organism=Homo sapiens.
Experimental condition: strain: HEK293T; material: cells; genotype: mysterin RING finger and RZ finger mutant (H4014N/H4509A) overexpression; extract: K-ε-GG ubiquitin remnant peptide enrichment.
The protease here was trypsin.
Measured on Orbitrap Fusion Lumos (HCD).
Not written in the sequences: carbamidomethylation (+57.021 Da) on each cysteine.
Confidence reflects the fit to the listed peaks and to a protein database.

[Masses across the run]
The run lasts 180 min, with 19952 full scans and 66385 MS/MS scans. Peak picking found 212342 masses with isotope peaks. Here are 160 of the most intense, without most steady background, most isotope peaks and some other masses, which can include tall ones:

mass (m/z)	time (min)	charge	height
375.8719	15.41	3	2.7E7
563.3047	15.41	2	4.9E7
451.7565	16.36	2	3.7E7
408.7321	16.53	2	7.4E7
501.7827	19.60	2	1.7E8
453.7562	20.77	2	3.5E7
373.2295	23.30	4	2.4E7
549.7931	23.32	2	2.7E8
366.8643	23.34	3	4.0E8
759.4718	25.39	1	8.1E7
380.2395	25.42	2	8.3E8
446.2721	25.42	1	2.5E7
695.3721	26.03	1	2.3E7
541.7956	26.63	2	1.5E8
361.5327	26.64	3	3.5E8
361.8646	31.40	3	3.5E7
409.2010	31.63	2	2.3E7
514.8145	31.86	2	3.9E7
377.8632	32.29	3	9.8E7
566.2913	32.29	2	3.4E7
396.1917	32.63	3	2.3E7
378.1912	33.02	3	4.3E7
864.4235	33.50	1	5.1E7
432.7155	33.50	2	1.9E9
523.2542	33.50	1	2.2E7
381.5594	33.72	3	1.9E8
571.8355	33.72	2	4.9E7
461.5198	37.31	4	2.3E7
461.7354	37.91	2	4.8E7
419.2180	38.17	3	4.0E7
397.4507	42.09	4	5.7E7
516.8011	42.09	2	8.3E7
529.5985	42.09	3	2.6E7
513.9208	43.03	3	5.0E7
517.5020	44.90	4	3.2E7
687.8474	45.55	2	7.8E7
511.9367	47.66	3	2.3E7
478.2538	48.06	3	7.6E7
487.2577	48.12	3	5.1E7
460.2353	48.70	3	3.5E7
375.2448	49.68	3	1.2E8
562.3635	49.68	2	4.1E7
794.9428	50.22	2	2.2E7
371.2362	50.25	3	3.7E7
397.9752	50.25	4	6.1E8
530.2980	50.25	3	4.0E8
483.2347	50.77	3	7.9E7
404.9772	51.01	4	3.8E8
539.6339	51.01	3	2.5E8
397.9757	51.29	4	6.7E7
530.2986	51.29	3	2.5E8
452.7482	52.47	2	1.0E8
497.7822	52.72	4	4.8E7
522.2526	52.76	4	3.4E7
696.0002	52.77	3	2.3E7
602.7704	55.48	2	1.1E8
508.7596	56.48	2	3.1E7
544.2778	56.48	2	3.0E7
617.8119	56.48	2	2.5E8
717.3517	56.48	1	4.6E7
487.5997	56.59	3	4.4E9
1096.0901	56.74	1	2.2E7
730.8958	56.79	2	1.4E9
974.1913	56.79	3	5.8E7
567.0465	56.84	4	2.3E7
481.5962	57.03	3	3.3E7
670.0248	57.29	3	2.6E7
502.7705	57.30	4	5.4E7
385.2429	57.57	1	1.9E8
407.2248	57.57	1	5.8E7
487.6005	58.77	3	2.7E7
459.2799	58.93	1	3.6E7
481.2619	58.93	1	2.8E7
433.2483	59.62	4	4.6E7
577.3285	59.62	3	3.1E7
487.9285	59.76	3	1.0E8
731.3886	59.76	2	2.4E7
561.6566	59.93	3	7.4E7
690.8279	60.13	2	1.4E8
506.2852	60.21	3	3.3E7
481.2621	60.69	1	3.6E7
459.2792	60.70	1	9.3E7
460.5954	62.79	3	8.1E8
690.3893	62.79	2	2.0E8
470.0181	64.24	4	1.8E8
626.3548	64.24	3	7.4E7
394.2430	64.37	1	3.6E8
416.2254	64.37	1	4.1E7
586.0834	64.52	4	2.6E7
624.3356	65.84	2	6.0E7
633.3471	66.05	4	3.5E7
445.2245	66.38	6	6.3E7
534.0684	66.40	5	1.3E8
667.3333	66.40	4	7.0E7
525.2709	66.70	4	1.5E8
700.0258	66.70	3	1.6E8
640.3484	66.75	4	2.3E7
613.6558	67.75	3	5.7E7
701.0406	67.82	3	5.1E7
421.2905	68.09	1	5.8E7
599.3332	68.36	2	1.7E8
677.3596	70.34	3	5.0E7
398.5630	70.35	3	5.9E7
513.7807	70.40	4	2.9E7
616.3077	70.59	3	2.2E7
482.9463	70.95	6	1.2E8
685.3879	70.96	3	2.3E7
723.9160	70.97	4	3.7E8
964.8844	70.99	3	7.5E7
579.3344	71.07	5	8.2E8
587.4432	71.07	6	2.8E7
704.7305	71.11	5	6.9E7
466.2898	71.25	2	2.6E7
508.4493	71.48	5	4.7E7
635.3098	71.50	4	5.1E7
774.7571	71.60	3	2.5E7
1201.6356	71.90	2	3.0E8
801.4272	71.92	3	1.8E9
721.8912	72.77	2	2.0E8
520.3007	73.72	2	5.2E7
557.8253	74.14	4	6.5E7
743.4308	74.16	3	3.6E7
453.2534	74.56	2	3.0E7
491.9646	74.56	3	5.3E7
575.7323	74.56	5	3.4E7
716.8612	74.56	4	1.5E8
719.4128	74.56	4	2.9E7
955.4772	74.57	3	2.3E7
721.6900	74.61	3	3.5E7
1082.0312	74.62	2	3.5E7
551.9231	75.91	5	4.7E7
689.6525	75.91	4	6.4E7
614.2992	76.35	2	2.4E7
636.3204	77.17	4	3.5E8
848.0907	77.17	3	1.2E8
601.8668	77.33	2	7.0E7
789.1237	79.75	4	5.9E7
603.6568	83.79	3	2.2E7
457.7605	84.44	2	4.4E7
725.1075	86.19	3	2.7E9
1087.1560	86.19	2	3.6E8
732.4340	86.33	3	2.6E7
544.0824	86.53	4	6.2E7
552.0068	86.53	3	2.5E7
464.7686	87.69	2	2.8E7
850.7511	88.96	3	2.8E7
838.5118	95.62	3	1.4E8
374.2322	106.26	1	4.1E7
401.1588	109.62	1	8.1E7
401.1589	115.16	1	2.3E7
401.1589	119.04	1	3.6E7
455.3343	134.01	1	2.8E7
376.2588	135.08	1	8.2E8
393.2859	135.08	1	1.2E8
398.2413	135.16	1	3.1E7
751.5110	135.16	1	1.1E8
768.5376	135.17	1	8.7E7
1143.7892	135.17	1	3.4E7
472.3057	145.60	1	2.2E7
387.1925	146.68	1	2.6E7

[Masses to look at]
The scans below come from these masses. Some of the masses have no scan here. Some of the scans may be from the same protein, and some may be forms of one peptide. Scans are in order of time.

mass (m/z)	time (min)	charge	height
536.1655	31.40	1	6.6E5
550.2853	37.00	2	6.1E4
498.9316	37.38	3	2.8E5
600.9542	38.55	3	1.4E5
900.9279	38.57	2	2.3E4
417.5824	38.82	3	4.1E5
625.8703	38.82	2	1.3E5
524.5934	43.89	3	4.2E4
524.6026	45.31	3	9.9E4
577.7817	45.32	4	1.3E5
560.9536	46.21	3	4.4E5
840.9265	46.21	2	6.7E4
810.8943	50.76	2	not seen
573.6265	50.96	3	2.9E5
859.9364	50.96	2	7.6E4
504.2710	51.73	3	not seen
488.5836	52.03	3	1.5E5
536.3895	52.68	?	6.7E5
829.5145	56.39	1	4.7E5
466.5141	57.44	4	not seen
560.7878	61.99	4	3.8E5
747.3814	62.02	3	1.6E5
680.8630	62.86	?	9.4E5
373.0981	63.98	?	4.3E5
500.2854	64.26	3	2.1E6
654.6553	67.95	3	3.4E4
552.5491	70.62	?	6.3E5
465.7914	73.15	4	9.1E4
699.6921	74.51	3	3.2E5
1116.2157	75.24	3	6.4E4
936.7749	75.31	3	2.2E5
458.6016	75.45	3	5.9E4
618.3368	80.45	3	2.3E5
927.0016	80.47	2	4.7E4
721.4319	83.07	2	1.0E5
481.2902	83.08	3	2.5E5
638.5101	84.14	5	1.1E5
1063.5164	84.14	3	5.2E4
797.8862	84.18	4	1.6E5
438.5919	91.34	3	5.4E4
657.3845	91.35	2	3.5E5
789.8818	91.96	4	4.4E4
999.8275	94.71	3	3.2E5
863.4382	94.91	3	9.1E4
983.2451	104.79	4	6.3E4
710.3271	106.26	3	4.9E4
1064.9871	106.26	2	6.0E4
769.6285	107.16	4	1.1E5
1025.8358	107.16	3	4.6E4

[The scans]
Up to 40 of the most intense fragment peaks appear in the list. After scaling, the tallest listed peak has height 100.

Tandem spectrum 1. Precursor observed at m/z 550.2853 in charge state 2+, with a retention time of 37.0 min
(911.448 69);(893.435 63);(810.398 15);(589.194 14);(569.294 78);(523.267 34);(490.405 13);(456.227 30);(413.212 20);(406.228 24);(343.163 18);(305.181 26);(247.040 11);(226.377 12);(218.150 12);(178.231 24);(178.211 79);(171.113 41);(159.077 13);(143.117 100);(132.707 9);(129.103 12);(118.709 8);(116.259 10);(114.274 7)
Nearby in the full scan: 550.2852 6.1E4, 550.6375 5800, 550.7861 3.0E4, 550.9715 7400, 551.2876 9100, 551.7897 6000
Peptide: no peptide assigned

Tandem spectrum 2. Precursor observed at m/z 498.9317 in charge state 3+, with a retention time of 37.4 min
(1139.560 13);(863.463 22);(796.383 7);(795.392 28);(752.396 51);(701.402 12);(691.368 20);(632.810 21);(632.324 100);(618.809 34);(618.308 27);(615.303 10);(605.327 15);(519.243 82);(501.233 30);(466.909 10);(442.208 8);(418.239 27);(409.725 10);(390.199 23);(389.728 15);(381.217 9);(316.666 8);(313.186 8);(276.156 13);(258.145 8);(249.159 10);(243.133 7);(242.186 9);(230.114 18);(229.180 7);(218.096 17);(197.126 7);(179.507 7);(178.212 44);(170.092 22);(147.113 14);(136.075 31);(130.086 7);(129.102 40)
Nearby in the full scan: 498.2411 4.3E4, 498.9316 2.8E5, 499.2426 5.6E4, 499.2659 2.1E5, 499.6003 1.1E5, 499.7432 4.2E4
Peptide: LKK(gg)DTYIENEK (weak, 50%) / LK(gg)KDTYIENEK (weak, 50%)
The peaks do not settle the modification site.
From: Dolichyl-diphosphooligosaccharide--protein glycosyltransferase subunit 1 (RPN1, P04843)
Interpreted peaks, taking the likeliest candidate:
y1 147.113
y2 276.156
y3 390.199
y4 519.243
y5 632.324
y5(2+) 316.666
y6 795.392
b2 242.186
b6 863.463
y1-H2O 129.102
y1-NH3 130.086
y2-H2O 258.145
y4-H2O 501.233
y5-NH3 615.303
y9-H2O(2+) 618.308
int IE 243.133
Imm-Y 136.075
y9-H2O(2+) 13C 618.809

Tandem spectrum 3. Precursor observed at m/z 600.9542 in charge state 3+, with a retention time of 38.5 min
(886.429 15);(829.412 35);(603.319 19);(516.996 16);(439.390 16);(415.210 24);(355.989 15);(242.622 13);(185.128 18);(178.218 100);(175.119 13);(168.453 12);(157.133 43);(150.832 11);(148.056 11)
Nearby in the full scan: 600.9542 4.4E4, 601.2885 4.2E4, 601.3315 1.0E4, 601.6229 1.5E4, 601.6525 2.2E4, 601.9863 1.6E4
Peptide: ALGQAASDNSGPEDAK(gg)R (strong, 90%)
From: BOS complex subunit NOMO2 (NOMO2, Q5JPE7) (or a close relative)
Interpreted peaks:
y1 175.119
y4 603.319
y6 829.412
y6(2+) 415.210
y7 886.429
b2 185.128
a2 157.133

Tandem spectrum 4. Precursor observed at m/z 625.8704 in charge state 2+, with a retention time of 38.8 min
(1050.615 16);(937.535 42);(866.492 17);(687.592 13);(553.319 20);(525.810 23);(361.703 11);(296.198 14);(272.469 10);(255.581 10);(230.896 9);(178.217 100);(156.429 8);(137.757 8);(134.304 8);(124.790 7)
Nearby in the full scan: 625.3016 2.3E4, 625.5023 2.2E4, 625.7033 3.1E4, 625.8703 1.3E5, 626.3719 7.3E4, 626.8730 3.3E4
Peptide: VTIAK(gg)AGIHAR (strong, 90%)
From: DNA replication licensing factor MCM3 (MCM3, P25205)
Interpreted peaks:
y5 553.319
y7 866.492
y8 937.535
y9 1050.615
y9(2+) 525.810
b3-H2O 296.198

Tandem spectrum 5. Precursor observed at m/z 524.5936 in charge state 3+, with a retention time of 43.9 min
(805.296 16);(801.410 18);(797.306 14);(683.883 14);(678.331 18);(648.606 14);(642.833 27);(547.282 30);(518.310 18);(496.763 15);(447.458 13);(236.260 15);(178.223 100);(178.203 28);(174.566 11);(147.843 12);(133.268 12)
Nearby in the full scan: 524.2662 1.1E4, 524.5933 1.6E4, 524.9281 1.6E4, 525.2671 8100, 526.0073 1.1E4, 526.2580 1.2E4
Peptide: ADTPSLGEGPEK(gg)TR (weak, 60%)
From: Syntaxin-binding protein 2 (STXBP2, Q15833), if the peptide is right
Interpreted peaks:
y3 518.310
y6 801.410
y11(2+) 642.833

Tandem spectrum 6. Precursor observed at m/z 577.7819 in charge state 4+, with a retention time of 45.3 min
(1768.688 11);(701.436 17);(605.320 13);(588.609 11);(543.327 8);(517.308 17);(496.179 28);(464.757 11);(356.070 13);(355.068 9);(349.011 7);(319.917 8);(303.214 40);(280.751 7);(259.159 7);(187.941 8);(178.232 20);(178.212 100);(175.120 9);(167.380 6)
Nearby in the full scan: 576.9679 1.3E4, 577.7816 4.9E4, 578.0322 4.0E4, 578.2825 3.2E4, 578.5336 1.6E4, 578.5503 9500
Peptide: HDQDPGYMHHK(gg)FAIVDKR (strong, 90%)
From: Mitochondrial cardiolipin hydrolase (PLD6, Q8N2A8)
Interpreted peaks:
y1 175.120
y2 303.214
y4 517.308
y4(2+) 259.159
y6 701.436
b4 496.179

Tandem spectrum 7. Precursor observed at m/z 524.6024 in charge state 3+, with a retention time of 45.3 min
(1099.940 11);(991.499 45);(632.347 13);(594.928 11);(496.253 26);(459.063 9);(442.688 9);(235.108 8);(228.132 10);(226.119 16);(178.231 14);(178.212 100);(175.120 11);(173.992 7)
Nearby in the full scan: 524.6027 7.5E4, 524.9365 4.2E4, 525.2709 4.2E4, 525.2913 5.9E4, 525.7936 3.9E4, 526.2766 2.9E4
Peptide: LNQPQPDFTK(gg)NR (strong, 90%)
From: Unconventional myosin-Id (MYO1D, O94832)
Interpreted peaks:
y1 175.120
y4 632.347
y7 991.499
y7(2+) 496.253
b2 228.132

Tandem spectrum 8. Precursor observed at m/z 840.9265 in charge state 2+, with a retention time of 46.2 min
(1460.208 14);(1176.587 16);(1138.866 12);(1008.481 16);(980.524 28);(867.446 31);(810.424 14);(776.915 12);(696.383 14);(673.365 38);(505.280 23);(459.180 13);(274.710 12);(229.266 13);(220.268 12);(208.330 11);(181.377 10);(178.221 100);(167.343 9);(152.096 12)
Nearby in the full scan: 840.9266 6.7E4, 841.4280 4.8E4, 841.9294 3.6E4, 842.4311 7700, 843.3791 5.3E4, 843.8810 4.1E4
Peptide: (ac)-SSGNAK(gg)IGHPAPNFK (strong, 90%)
From: Peroxiredoxin-1 (PRDX1, Q06830)
Interpreted peaks:
y4 505.280
y6 673.365
y7 810.424
y8 867.446
y9 980.524
b5 459.180
b9 1008.481
b11 1176.587

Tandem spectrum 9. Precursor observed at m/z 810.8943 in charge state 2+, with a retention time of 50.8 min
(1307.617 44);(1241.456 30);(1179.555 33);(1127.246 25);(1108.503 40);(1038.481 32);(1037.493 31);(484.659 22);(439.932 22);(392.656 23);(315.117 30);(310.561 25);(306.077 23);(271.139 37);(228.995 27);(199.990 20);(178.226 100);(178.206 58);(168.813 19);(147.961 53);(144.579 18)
Peptide: AK(gg)QAATMSEVEWR (strong, 90%)
From: Signal recognition particle subunit SRP68 (SRP68, Q9UHB9)
Interpreted peaks:
y8 1037.493
y9 1108.503
y10 1179.555
y11 1307.617
int QAA 271.139

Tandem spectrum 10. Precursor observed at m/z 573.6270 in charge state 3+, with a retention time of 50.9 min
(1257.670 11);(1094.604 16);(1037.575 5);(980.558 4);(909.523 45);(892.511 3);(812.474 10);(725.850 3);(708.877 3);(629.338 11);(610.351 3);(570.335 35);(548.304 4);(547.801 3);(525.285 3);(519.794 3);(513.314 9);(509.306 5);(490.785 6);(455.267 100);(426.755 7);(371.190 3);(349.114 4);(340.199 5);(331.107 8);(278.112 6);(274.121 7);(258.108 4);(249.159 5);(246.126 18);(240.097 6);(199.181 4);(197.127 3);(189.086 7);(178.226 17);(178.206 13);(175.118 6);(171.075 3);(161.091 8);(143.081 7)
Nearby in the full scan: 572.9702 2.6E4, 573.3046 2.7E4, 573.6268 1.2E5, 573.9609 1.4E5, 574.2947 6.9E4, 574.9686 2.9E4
Peptide: STCIYGGAPK(gg)GPQIR (very strong, 99%)
From: Probable ATP-dependent RNA helicase DDX17 (DDX17, Q92841) (or a close relative)
Interpreted peaks:
y1 175.118
y4 513.314
y5 570.335
y6 812.474
y7 909.523
y7(2+) 455.267
y8 980.558
y8(2+) 490.785
y9 1037.575
y10 1094.604
y10(2+) 547.801
y11 1257.670
y11(2+) 629.338
b2 189.086
b3 349.114
y7-NH3 892.511
b2-H2O 171.075
b3-H2O 331.107
a2 161.091
int CI-CO 246.126
int CI 274.121
int YGG 278.112
int PK(gg) 340.199
y10(2+) 13C 548.304

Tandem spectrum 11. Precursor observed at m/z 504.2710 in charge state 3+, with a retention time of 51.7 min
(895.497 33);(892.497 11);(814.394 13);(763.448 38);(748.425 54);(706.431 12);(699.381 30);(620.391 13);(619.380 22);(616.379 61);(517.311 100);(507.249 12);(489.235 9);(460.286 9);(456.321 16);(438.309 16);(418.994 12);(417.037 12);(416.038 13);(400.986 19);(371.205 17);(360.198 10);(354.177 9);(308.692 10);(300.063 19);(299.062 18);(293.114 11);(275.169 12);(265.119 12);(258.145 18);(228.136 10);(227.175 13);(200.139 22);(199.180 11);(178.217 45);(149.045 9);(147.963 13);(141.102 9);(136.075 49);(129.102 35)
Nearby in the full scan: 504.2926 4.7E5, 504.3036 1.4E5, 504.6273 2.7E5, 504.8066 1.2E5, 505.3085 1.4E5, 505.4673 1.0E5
Peptide: NIAVGK(gg)DPLEGQR (strong, 90%)
From: AH receptor-interacting protein (AIP, O00170)
Interpreted peaks:
y3 360.198
y4 489.235
y6 699.381
y7 814.394
b2 228.136
a2 200.139

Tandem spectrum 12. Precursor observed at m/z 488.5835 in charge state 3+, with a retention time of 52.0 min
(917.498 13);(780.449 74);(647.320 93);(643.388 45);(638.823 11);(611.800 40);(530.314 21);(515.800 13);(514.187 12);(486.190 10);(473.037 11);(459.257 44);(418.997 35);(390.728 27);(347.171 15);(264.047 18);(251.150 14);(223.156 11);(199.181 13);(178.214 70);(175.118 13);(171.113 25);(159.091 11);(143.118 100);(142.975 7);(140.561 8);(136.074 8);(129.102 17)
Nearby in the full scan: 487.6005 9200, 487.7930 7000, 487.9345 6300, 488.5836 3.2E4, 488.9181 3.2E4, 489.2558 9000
Peptide: unknown

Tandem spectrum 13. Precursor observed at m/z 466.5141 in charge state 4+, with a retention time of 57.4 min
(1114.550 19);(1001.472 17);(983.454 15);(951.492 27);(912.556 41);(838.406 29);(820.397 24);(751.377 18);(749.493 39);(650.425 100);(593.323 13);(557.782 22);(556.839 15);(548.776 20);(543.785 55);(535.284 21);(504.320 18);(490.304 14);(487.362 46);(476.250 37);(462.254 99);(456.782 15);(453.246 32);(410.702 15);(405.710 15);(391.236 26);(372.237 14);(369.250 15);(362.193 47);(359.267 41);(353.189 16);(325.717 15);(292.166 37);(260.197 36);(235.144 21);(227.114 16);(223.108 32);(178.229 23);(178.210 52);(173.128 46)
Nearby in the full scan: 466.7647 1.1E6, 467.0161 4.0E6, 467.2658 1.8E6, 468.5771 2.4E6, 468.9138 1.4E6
Peptide: SRKESYSIYVYKVLK (very strong, 99%)
From: Histone H2B type 1-O (H2BC17, P23527) (or a close relative)
Interpreted peaks:
y2 260.197
y3 359.267
y4 487.362
y5 650.425
y5(2+) 325.717
y6 749.493
y7 912.556
y7(2+) 456.782
y9(2+) 556.839
b3 372.237
b6 751.377
b7 838.406
b8 951.492
b8(2+) 476.250
b9 1114.550
b9(2+) 557.782
b13(3+) 535.284
b2-NH3 227.114
b7-H2O 820.397
b7-H2O(2+) 410.702
b9-H2O(2+) 548.776
int YK 292.166
int VYK 391.236
int VYKV 490.304
int YKVL 504.320

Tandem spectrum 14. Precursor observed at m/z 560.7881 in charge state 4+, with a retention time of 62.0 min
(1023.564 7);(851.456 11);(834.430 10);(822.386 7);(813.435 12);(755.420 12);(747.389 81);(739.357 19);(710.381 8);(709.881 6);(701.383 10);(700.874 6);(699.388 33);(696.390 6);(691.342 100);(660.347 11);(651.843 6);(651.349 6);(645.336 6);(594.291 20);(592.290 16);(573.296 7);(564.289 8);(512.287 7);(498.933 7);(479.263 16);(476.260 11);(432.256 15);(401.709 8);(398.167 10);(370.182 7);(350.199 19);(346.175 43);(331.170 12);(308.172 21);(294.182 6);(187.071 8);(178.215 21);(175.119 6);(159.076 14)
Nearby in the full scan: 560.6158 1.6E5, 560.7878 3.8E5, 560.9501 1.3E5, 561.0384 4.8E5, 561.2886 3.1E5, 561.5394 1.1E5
Peptide: IGHPAPNFK(gg)ATAVMPDGQFK (strong, 90%)
From: Peroxiredoxin-1 (PRDX1, Q06830)
Interpreted peaks:
y2 294.182
y4 479.263
y5 594.291
y6 691.342
y6(2+) 346.175
y7 822.386
b3 308.172
b5 476.260
b8 834.430
b12(2+) 660.347
b13(2+) 709.881
b12-H2O(2+) 651.349
b13-H2O(2+) 700.874
int PDGQ 398.167
b13(2+) 13C 710.381

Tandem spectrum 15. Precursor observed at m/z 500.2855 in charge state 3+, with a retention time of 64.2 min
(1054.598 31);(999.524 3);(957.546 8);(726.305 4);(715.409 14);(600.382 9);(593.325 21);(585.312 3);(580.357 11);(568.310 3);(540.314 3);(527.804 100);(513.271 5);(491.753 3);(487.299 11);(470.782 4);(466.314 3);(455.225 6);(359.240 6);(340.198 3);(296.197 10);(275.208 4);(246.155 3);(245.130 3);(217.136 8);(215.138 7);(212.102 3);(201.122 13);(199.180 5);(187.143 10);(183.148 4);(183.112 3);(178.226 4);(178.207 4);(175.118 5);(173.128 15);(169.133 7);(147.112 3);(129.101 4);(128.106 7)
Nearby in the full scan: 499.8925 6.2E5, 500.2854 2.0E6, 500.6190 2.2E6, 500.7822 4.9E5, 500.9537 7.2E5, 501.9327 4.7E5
Peptide: VTIMPK(gg)DIQLAR (very strong, 99%)
From: Histone H3.3 (H3-3A, P84243) (or a close relative)
Interpreted peaks:
y1 175.118
y2 246.155
y3 359.240
y4 487.299
y5 600.382
y6 715.409
y7 957.546
y8 1054.598
y8(2+) 527.804
y9(2+) 593.325
b2 201.122
b2-H2O 183.112
b3-H2O 296.197
a2 173.128
int TI-CO 187.143
int TI 215.138
int IM-CO 217.136
int IM 245.130
int PK(gg) 340.198
int PK(gg)D 455.225
int PK(gg)DI 568.310

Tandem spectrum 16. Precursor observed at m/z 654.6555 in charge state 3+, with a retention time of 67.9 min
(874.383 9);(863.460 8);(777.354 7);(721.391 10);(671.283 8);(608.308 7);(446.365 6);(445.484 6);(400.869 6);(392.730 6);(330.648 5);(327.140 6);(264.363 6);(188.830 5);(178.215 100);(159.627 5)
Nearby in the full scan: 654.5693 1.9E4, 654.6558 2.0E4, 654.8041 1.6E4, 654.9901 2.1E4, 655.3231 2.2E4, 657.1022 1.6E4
Peptide: FEHQEWK(gg)AAIEAFNK (strong, 90%)
From: Signal recognition particle subunit SRP68 (SRP68, Q9UHB9)
Interpreted peaks:
y5 608.308
y6 721.391
y8 863.460
b5 671.283
b5-H2O(2+) 327.140

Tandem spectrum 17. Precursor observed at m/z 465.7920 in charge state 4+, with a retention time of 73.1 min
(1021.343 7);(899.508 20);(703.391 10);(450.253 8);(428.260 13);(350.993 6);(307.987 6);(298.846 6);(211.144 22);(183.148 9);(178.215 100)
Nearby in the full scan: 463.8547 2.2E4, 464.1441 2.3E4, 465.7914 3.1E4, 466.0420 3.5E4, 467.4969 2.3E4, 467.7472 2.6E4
Peptide: LKLPSIPLVPVSAQK(gg)R (weak, 60%)
From: Mitochondrial import receptor subunit TOM34 (TOMM34, Q15785), if the peptide is right
Interpreted peaks:
y5 703.391
y7 899.508
y7(2+) 450.253

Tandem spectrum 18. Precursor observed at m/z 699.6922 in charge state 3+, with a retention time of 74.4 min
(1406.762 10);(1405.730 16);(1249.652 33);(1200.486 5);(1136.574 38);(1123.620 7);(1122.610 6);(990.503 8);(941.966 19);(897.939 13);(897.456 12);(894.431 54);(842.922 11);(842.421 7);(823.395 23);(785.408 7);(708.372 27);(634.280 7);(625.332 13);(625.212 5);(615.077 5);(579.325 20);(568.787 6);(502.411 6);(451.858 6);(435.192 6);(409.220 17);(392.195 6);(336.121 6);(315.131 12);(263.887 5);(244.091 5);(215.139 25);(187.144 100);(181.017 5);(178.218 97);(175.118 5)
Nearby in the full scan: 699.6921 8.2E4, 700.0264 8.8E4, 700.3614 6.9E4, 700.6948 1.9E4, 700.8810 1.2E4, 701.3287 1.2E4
Peptide: TIAQDYGVLK(gg)ADEGISFR (very strong, 99%)
From: Peroxiredoxin-1 (PRDX1, Q06830)
Interpreted peaks:
y1 175.118
y3 409.220
y5 579.325
y6 708.372
y7 823.395
y8 894.431
y9 1136.574
y9(2+) 568.787
y10 1249.652
y10(2+) 625.332
y12 1405.730
y14(2+) 842.421
y16(2+) 941.966
b2 215.139
y3-NH3 392.195
y15-NH3(2+) 897.939
a2 187.144
int QD 244.091
int AQD 315.131
int DYG 336.121
y14(2+) 13C 842.922

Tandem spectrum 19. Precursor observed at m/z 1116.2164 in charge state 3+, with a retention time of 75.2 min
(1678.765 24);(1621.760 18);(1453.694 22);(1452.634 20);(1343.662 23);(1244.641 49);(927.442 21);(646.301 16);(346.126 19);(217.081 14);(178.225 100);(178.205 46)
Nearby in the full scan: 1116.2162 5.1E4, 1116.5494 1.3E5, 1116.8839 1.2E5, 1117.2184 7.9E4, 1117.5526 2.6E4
Peptide: SEEETSPLVTHQNPAGPVASAPELESK(gg)ESVL (weak, 60%)
From: Neutral amino acid transporter A (SLC1A4, P43007), if the peptide is right
Interpreted peaks:
y10 1244.641
b2 217.081
b3 346.126
b13 1452.634
y30-NH3(2+) 1621.760

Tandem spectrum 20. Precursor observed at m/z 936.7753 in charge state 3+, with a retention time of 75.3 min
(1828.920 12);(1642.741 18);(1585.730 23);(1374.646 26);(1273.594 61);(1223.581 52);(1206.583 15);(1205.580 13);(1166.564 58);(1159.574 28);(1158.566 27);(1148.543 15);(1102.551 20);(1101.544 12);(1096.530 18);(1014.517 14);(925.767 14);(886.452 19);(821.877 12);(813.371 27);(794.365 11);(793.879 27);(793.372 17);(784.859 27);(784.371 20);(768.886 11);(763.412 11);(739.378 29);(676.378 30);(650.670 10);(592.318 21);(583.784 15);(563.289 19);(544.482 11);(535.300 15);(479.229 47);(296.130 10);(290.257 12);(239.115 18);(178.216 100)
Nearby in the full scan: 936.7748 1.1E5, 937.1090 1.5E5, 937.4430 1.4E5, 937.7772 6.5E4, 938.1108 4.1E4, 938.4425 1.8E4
Peptide: HTGPGILSM(ox)ANAGPNTNGSQFFICTAK picked at isotope +1 (strong, 90%)
From: Peptidyl-prolyl cis-trans isomerase A (PPIA, P62937)
Interpreted peaks:
y4 479.229
y5 592.318
y6 739.378
y7 886.452
y8 1014.517
y9 1101.544
y10 1158.566
b2 239.115
b3 296.130
b6 563.289
b7 676.378
b8 763.412
b12 1166.564
b12(2+) 583.784
b13 1223.581
y14-NH3(2+) 784.371
b12-H2O 1148.543
b13-H2O 1205.580
a6 535.300
y9 13C 1102.551
y10 13C 1159.574
b13-H2O 13C 1206.583

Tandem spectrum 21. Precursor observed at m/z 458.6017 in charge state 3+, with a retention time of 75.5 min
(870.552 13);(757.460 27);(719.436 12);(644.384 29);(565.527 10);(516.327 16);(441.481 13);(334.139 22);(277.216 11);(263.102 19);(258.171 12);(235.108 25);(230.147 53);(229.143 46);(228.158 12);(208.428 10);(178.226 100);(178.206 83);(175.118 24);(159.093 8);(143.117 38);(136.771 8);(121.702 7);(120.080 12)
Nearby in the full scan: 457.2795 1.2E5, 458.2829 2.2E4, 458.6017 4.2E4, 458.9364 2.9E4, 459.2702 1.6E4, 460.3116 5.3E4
Peptide: GLDFALLQK(gg)VR (very strong, 99%)
From: Protein Red (IK, Q13123)
Interpreted peaks:
y1 175.118
y3 516.327
y4 644.384
y5 757.460
y6 870.552
a2 143.117
int DFA 334.139
Imm-F 120.080

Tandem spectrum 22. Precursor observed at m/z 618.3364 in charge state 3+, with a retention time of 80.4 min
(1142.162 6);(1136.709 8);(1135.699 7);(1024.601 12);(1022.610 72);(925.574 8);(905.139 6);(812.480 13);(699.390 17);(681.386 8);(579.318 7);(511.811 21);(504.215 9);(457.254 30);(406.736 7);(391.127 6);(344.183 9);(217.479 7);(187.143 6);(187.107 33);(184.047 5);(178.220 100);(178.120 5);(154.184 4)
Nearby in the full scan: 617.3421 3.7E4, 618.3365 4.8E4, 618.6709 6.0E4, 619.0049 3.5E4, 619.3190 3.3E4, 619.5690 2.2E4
Peptide: DVCTELLPLIK(gg)PQGR (strong, 90%)
From: Carbonyl reductase [NADPH] 1 (CBR1, P16152)
Interpreted peaks:
y4 457.254
y5 699.390
y6 812.480
y6(2+) 406.736
y7 925.574
y8 1022.610
y8(2+) 511.811
y9 1135.699
a2 187.107
int TEL 344.183
int CTE 391.127
int CTEL 504.215
y9 13C 1136.709

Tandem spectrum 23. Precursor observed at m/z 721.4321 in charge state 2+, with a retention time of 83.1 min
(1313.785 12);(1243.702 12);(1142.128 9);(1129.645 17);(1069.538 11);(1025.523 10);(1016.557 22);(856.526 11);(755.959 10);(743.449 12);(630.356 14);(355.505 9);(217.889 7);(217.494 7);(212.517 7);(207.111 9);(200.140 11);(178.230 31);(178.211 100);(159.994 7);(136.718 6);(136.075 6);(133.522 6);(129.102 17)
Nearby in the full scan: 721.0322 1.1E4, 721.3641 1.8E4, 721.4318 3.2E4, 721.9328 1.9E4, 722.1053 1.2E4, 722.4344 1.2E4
Peptide: KAILCLLLGGVER (very strong, 99%)
From: DNA replication licensing factor MCM3 (MCM3, P25205)
Interpreted peaks:
y6 630.356
y7 743.449
y8 856.526
y9 1016.557
y10 1129.645
y12 1313.785
b2 200.140

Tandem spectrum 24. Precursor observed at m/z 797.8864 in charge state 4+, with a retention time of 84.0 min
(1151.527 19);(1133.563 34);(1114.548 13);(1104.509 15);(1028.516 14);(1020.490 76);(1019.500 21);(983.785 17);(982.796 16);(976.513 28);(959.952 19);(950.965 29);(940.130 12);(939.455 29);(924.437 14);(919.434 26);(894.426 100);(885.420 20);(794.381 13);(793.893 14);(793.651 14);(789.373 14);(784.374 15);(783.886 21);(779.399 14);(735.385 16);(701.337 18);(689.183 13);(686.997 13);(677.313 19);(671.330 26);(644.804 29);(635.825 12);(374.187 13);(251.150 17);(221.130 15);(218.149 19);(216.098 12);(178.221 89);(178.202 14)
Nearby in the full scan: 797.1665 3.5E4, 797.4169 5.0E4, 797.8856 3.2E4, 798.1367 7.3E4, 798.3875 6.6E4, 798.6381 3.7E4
Peptide: K(gg)MDEYVASLHLPSFDAHLTELTDDQAK (strong, 90%)
From: S-adenosylhomocysteine hydrolase-like protein 1 (AHCYL1, O43865)
Interpreted peaks:
y2 218.149
y6 677.313
y8 919.434
y9 1020.490
y10 1133.563
y11(2+) 635.825
y12(2+) 671.330
y16(2+) 894.426
y17(2+) 950.965
y18(2+) 1019.500
y26(3+) 982.796
b2 374.187
b9 1151.527
b10(2+) 644.804
b11(2+) 701.337
b15(2+) 924.437
b16(2+) 959.952
y16-H2O(2+) 885.420
b13-H2O(2+) 784.374
int LH 251.150

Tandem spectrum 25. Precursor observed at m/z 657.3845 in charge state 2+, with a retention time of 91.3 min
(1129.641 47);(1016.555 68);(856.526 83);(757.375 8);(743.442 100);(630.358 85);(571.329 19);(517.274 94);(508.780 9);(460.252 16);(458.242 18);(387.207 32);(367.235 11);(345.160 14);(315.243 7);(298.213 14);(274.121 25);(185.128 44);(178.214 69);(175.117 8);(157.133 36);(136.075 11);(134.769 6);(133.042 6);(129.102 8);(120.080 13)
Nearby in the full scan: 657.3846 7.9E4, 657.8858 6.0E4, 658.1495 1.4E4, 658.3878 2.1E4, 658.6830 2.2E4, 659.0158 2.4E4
Relative to scan 23, this peptide measures about 128.10 Da lighter. Shared peaks include that scan's y6, y7, y8, y9 and y10.
Peptide: AILCLLLGGVER (very strong, 99%)
From: DNA replication licensing factor MCM3 (MCM3, P25205)
Interpreted peaks:
y1 175.117
y4 460.252
y5 517.274
y6 630.358
y7 743.442
y8 856.526
y9 1016.555
y9(2+) 508.780
y10 1129.641
b2 185.128
b3 298.213
b4 458.242
b5 571.329
a2 157.133
int LC 274.121
int ILC 387.207
Imm-C(cam) 133.042

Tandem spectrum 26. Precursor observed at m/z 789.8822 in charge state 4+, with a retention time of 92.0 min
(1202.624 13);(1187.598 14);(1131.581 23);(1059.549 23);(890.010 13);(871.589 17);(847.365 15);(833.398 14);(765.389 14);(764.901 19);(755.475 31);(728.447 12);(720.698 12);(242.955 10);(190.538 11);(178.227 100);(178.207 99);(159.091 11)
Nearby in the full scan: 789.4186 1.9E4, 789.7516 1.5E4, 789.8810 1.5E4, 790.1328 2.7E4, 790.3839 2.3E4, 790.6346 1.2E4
Peptide: VMYVEGTAVVMGFEDPMLQTDDTPIK(gg)R (weak, 60%)
From: Ubiquitin carboxyl-terminal hydrolase MINDY-3 (MINDY3, Q9H8M7), if the peptide is right
Interpreted peaks:
y5 728.447
y8 1059.549
y9 1187.598
y12(2+) 764.901
b8-H2O 833.398

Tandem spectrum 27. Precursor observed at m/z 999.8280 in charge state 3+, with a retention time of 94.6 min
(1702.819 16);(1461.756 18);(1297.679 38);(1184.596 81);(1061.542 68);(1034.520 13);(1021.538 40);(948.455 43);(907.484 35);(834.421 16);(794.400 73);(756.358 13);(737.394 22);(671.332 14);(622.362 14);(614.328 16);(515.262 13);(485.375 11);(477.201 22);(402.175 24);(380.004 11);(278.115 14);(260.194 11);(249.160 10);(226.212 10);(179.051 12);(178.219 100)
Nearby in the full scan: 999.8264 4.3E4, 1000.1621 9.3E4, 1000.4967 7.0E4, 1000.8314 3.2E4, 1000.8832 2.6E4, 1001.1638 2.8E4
Peptide: THYIVGYNLPSYEYLYNLGDQYALK (very strong, 99%)
From: Dolichyl-diphosphooligosaccharide--protein glycosyltransferase subunit 1 (RPN1, P04843)
Interpreted peaks:
y2 260.194
y5 622.362
y6 737.394
y7 794.400
y8 907.484
y9 1021.538
y10 1184.596
y11 1297.679
b3 402.175
b4 515.262
b5 614.328
b7 834.421
b8 948.455
b9 1061.542
int YN 278.115
int PSYE 477.201

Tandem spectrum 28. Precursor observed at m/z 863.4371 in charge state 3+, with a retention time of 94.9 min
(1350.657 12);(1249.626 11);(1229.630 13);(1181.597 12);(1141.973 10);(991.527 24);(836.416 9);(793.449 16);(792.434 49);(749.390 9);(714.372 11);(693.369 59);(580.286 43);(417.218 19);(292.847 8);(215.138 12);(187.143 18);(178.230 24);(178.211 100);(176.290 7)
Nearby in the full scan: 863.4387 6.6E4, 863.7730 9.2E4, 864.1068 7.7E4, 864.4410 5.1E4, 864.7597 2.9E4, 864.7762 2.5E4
Peptide: TIYEK(gg)LASAFTEEQAVLYNQR (strong, 90%)
From: Signal recognition particle subunit SRP68 (SRP68, Q9UHB9)
Interpreted peaks:
y3 417.218
y4 580.286
y5 693.369
y6 792.434
y8 991.527
y10 1249.626
y11 1350.657
b2 215.138
b5 749.390
a2 187.143

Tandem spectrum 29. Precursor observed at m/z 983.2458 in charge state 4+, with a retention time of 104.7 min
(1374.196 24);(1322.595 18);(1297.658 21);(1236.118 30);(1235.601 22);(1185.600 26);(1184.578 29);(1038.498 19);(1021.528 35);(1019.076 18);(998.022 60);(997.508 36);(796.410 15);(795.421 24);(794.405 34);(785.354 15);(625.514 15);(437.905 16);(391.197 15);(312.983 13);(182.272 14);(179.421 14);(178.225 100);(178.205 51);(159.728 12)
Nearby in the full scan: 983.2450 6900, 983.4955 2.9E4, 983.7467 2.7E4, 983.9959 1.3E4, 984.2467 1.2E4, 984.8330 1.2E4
Against scan 27, this peptide measures about 932.49 Da heavier. Recurring here: scan 27's y7, y9, y10 and y11.
Peptide: FPLFGGWKTHYIVGYNLPSYEYLYNLGDQYALK (weak, 60%)
From: Dolichyl-diphosphooligosaccharide--protein glycosyltransferase subunit 1 (RPN1, P04843), if the peptide is right
Interpreted peaks:
y7 794.405
y9 1021.528
y10 1184.578
y11 1297.658
b10(3+) 391.197
b17(2+) 997.508
b21(2+) 1235.601

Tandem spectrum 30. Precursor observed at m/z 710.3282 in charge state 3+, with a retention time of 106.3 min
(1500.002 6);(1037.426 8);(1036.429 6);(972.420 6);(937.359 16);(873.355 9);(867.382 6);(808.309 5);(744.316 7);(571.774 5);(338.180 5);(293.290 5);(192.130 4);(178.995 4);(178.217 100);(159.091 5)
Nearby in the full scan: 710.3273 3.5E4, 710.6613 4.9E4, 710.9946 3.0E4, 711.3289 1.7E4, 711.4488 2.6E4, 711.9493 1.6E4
Peptide: WFYSPWLLVECYM(ox)YR (strong, 90%)
From: Damage-control phosphatase ARMT1 (ARMT1, Q9H993)
Interpreted peaks:
y2 338.180
y5 808.309
y6 937.359
y7 1036.429
b6 867.382
y5-CH4SO 744.316
y6-CH4SO 873.355
y7-CH4SO 972.420
Imm-W 159.091

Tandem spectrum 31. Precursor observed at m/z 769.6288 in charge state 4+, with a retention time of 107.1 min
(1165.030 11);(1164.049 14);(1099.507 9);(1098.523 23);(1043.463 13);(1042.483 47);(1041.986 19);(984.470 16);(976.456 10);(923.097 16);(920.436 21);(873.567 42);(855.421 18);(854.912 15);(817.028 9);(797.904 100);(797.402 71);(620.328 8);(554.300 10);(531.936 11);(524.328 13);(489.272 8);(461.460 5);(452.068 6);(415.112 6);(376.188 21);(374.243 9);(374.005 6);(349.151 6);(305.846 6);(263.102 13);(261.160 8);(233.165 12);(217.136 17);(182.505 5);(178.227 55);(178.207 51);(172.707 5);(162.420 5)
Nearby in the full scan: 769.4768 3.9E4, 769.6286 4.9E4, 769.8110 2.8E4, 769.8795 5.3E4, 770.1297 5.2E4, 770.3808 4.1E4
Peptide: FDLLFIMLDQMDPEQDREISDHVLR (very strong, 99%)
From: DNA replication licensing factor MCM3 (MCM3, P25205)
Interpreted peaks:
y4 524.328
y10(2+) 620.328
y13(2+) 797.402
y13(3+) 531.936
y14(2+) 854.912
y15(2+) 920.436
y16(2+) 984.470
y17(2+) 1041.986
y18(2+) 1098.523
y19(2+) 1164.049
b2 263.102
b3 376.188
b4 489.272
y9-NH3(2+) 554.300
int LLF 374.243
y13(2+) 13C 797.904
y14(2+) 13C 855.421
y17(2+) 13C 1042.483

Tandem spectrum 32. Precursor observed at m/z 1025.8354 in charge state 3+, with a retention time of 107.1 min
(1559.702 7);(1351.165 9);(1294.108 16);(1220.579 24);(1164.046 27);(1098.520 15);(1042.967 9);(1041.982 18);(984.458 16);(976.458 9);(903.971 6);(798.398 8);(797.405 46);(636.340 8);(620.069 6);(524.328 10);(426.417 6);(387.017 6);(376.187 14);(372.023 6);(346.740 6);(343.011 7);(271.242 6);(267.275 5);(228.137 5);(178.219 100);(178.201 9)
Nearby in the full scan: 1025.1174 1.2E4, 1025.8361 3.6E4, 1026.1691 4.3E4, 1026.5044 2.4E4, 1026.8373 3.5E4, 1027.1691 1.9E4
The same neutral mass as scan 31, in a different charge state and at about the same time. Shared peaks include scan 31's b3, y4, y13(2+), y16(2+), y17(2+), y18(2+) and y19(2+).
Peptide: FDLLFIMLDQMDPEQDREISDHVLR (strong, 90%)
From: DNA replication licensing factor MCM3 (MCM3, P25205)
Interpreted peaks:
y4 524.328
y13(2+) 797.405
y16(2+) 984.458
y17(2+) 1041.982
y18(2+) 1098.520
y19(2+) 1164.046
y20(2+) 1220.579
y21(2+) 1294.108
b3 376.187
b5 636.340

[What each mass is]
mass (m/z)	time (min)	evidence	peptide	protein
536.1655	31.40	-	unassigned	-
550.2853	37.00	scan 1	unassigned	-
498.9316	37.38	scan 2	LKK(gg)DTYIENEK (site uncertain)	RPN1
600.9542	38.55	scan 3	ALGQAASDNSGPEDAK(gg)R	NOMO2 (or a close relative)
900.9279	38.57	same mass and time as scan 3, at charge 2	ALGQAASDNSGPEDAK(gg)R	NOMO2 (or a close relative)
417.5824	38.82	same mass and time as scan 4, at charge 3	VTIAK(gg)AGIHAR	MCM3
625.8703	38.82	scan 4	VTIAK(gg)AGIHAR	MCM3
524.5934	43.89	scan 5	ADTPSLGEGPEK(gg)TR (uncertain)	STXBP2, if the peptide is right
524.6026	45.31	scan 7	LNQPQPDFTK(gg)NR	MYO1D
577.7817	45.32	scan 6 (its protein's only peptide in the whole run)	HDQDPGYMHHK(gg)FAIVDKR	PLD6 (rests on one peptide)
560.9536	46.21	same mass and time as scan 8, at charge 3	(ac)-SSGNAK(gg)IGHPAPNFK	PRDX1
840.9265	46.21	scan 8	(ac)-SSGNAK(gg)IGHPAPNFK	PRDX1
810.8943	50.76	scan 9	AK(gg)QAATMSEVEWR	SRP68
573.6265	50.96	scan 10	STCIYGGAPK(gg)GPQIR	DDX17 (or a close relative)
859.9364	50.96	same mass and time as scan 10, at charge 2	STCIYGGAPK(gg)GPQIR	DDX17 (or a close relative)
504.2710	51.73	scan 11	NIAVGK(gg)DPLEGQR	AIP
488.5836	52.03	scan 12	unassigned	-
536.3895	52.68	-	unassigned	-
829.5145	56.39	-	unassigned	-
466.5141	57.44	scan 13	SRKESYSIYVYKVLK	H2BC17 (or a close relative)
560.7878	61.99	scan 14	IGHPAPNFK(gg)ATAVMPDGQFK	PRDX1
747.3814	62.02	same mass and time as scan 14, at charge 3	IGHPAPNFK(gg)ATAVMPDGQFK	PRDX1
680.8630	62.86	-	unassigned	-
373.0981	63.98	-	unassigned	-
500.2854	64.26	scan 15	VTIMPK(gg)DIQLAR	H3-3A (or a close relative)
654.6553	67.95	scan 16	FEHQEWK(gg)AAIEAFNK	SRP68
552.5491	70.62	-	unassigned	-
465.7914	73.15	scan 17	LKLPSIPLVPVSAQK(gg)R (uncertain)	TOMM34, if the peptide is right
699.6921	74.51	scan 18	TIAQDYGVLK(gg)ADEGISFR	PRDX1
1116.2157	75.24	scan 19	SEEETSPLVTHQNPAGPVASAPELESK(gg)ESVL (uncertain)	SLC1A4, if the peptide is right
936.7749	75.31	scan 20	HTGPGILSM(ox)ANAGPNTNGSQFFICTAK picked at isotope +1	PPIA
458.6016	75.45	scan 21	GLDFALLQK(gg)VR	IK
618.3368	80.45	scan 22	DVCTELLPLIK(gg)PQGR	CBR1
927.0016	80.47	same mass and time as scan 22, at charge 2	DVCTELLPLIK(gg)PQGR	CBR1
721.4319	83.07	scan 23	KAILCLLLGGVER	MCM3
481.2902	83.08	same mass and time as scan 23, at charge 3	KAILCLLLGGVER	MCM3
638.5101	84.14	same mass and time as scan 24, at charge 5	K(gg)MDEYVASLHLPSFDAHLTELTDDQAK	AHCYL1
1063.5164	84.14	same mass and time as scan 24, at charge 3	K(gg)MDEYVASLHLPSFDAHLTELTDDQAK	AHCYL1
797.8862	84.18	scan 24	K(gg)MDEYVASLHLPSFDAHLTELTDDQAK	AHCYL1
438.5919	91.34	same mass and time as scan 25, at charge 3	AILCLLLGGVER	MCM3
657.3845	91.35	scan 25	AILCLLLGGVER	MCM3
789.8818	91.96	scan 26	VMYVEGTAVVMGFEDPMLQTDDTPIK(gg)R (uncertain)	MINDY3, if the peptide is right
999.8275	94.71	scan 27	THYIVGYNLPSYEYLYNLGDQYALK	RPN1
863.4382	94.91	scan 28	TIYEK(gg)LASAFTEEQAVLYNQR	SRP68
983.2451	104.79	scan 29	FPLFGGWKTHYIVGYNLPSYEYLYNLGDQYALK (uncertain)	RPN1, if the peptide is right
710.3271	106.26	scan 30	WFYSPWLLVECYM(ox)YR	ARMT1
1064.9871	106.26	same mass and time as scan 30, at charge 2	WFYSPWLLVECYM(ox)YR	ARMT1
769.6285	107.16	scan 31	FDLLFIMLDQMDPEQDREISDHVLR	MCM3
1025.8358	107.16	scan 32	FDLLFIMLDQMDPEQDREISDHVLR	MCM3

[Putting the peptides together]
- Scans 2 and 27: 2 peptides of Dolichyl-diphosphooligosaccharide--protein glycosyltransferase subunit 1 (RPN1, P04843). These scans cover residues 328-352 and 577-587 of its 607 residues. Scan 29 may belong here too.
- Scans 4, 23, 25, 31 and 32: 4 peptides of DNA replication licensing factor MCM3 (MCM3, P25205). These scans cover residues 315-327, 431-441 and 479-503 of its 808 residues.
- Scans 8, 14 and 18: 3 peptides of Peroxiredoxin-1 (PRDX1, Q06830). These scans cover residues 2-27 and 111-128 of its 199 residues.
- Scans 9, 16 and 28: 3 peptides of Signal recognition particle subunit SRP68 (SRP68, Q9UHB9). These scans cover residues 199-213, 216-236 and 287-299 of its 627 residues.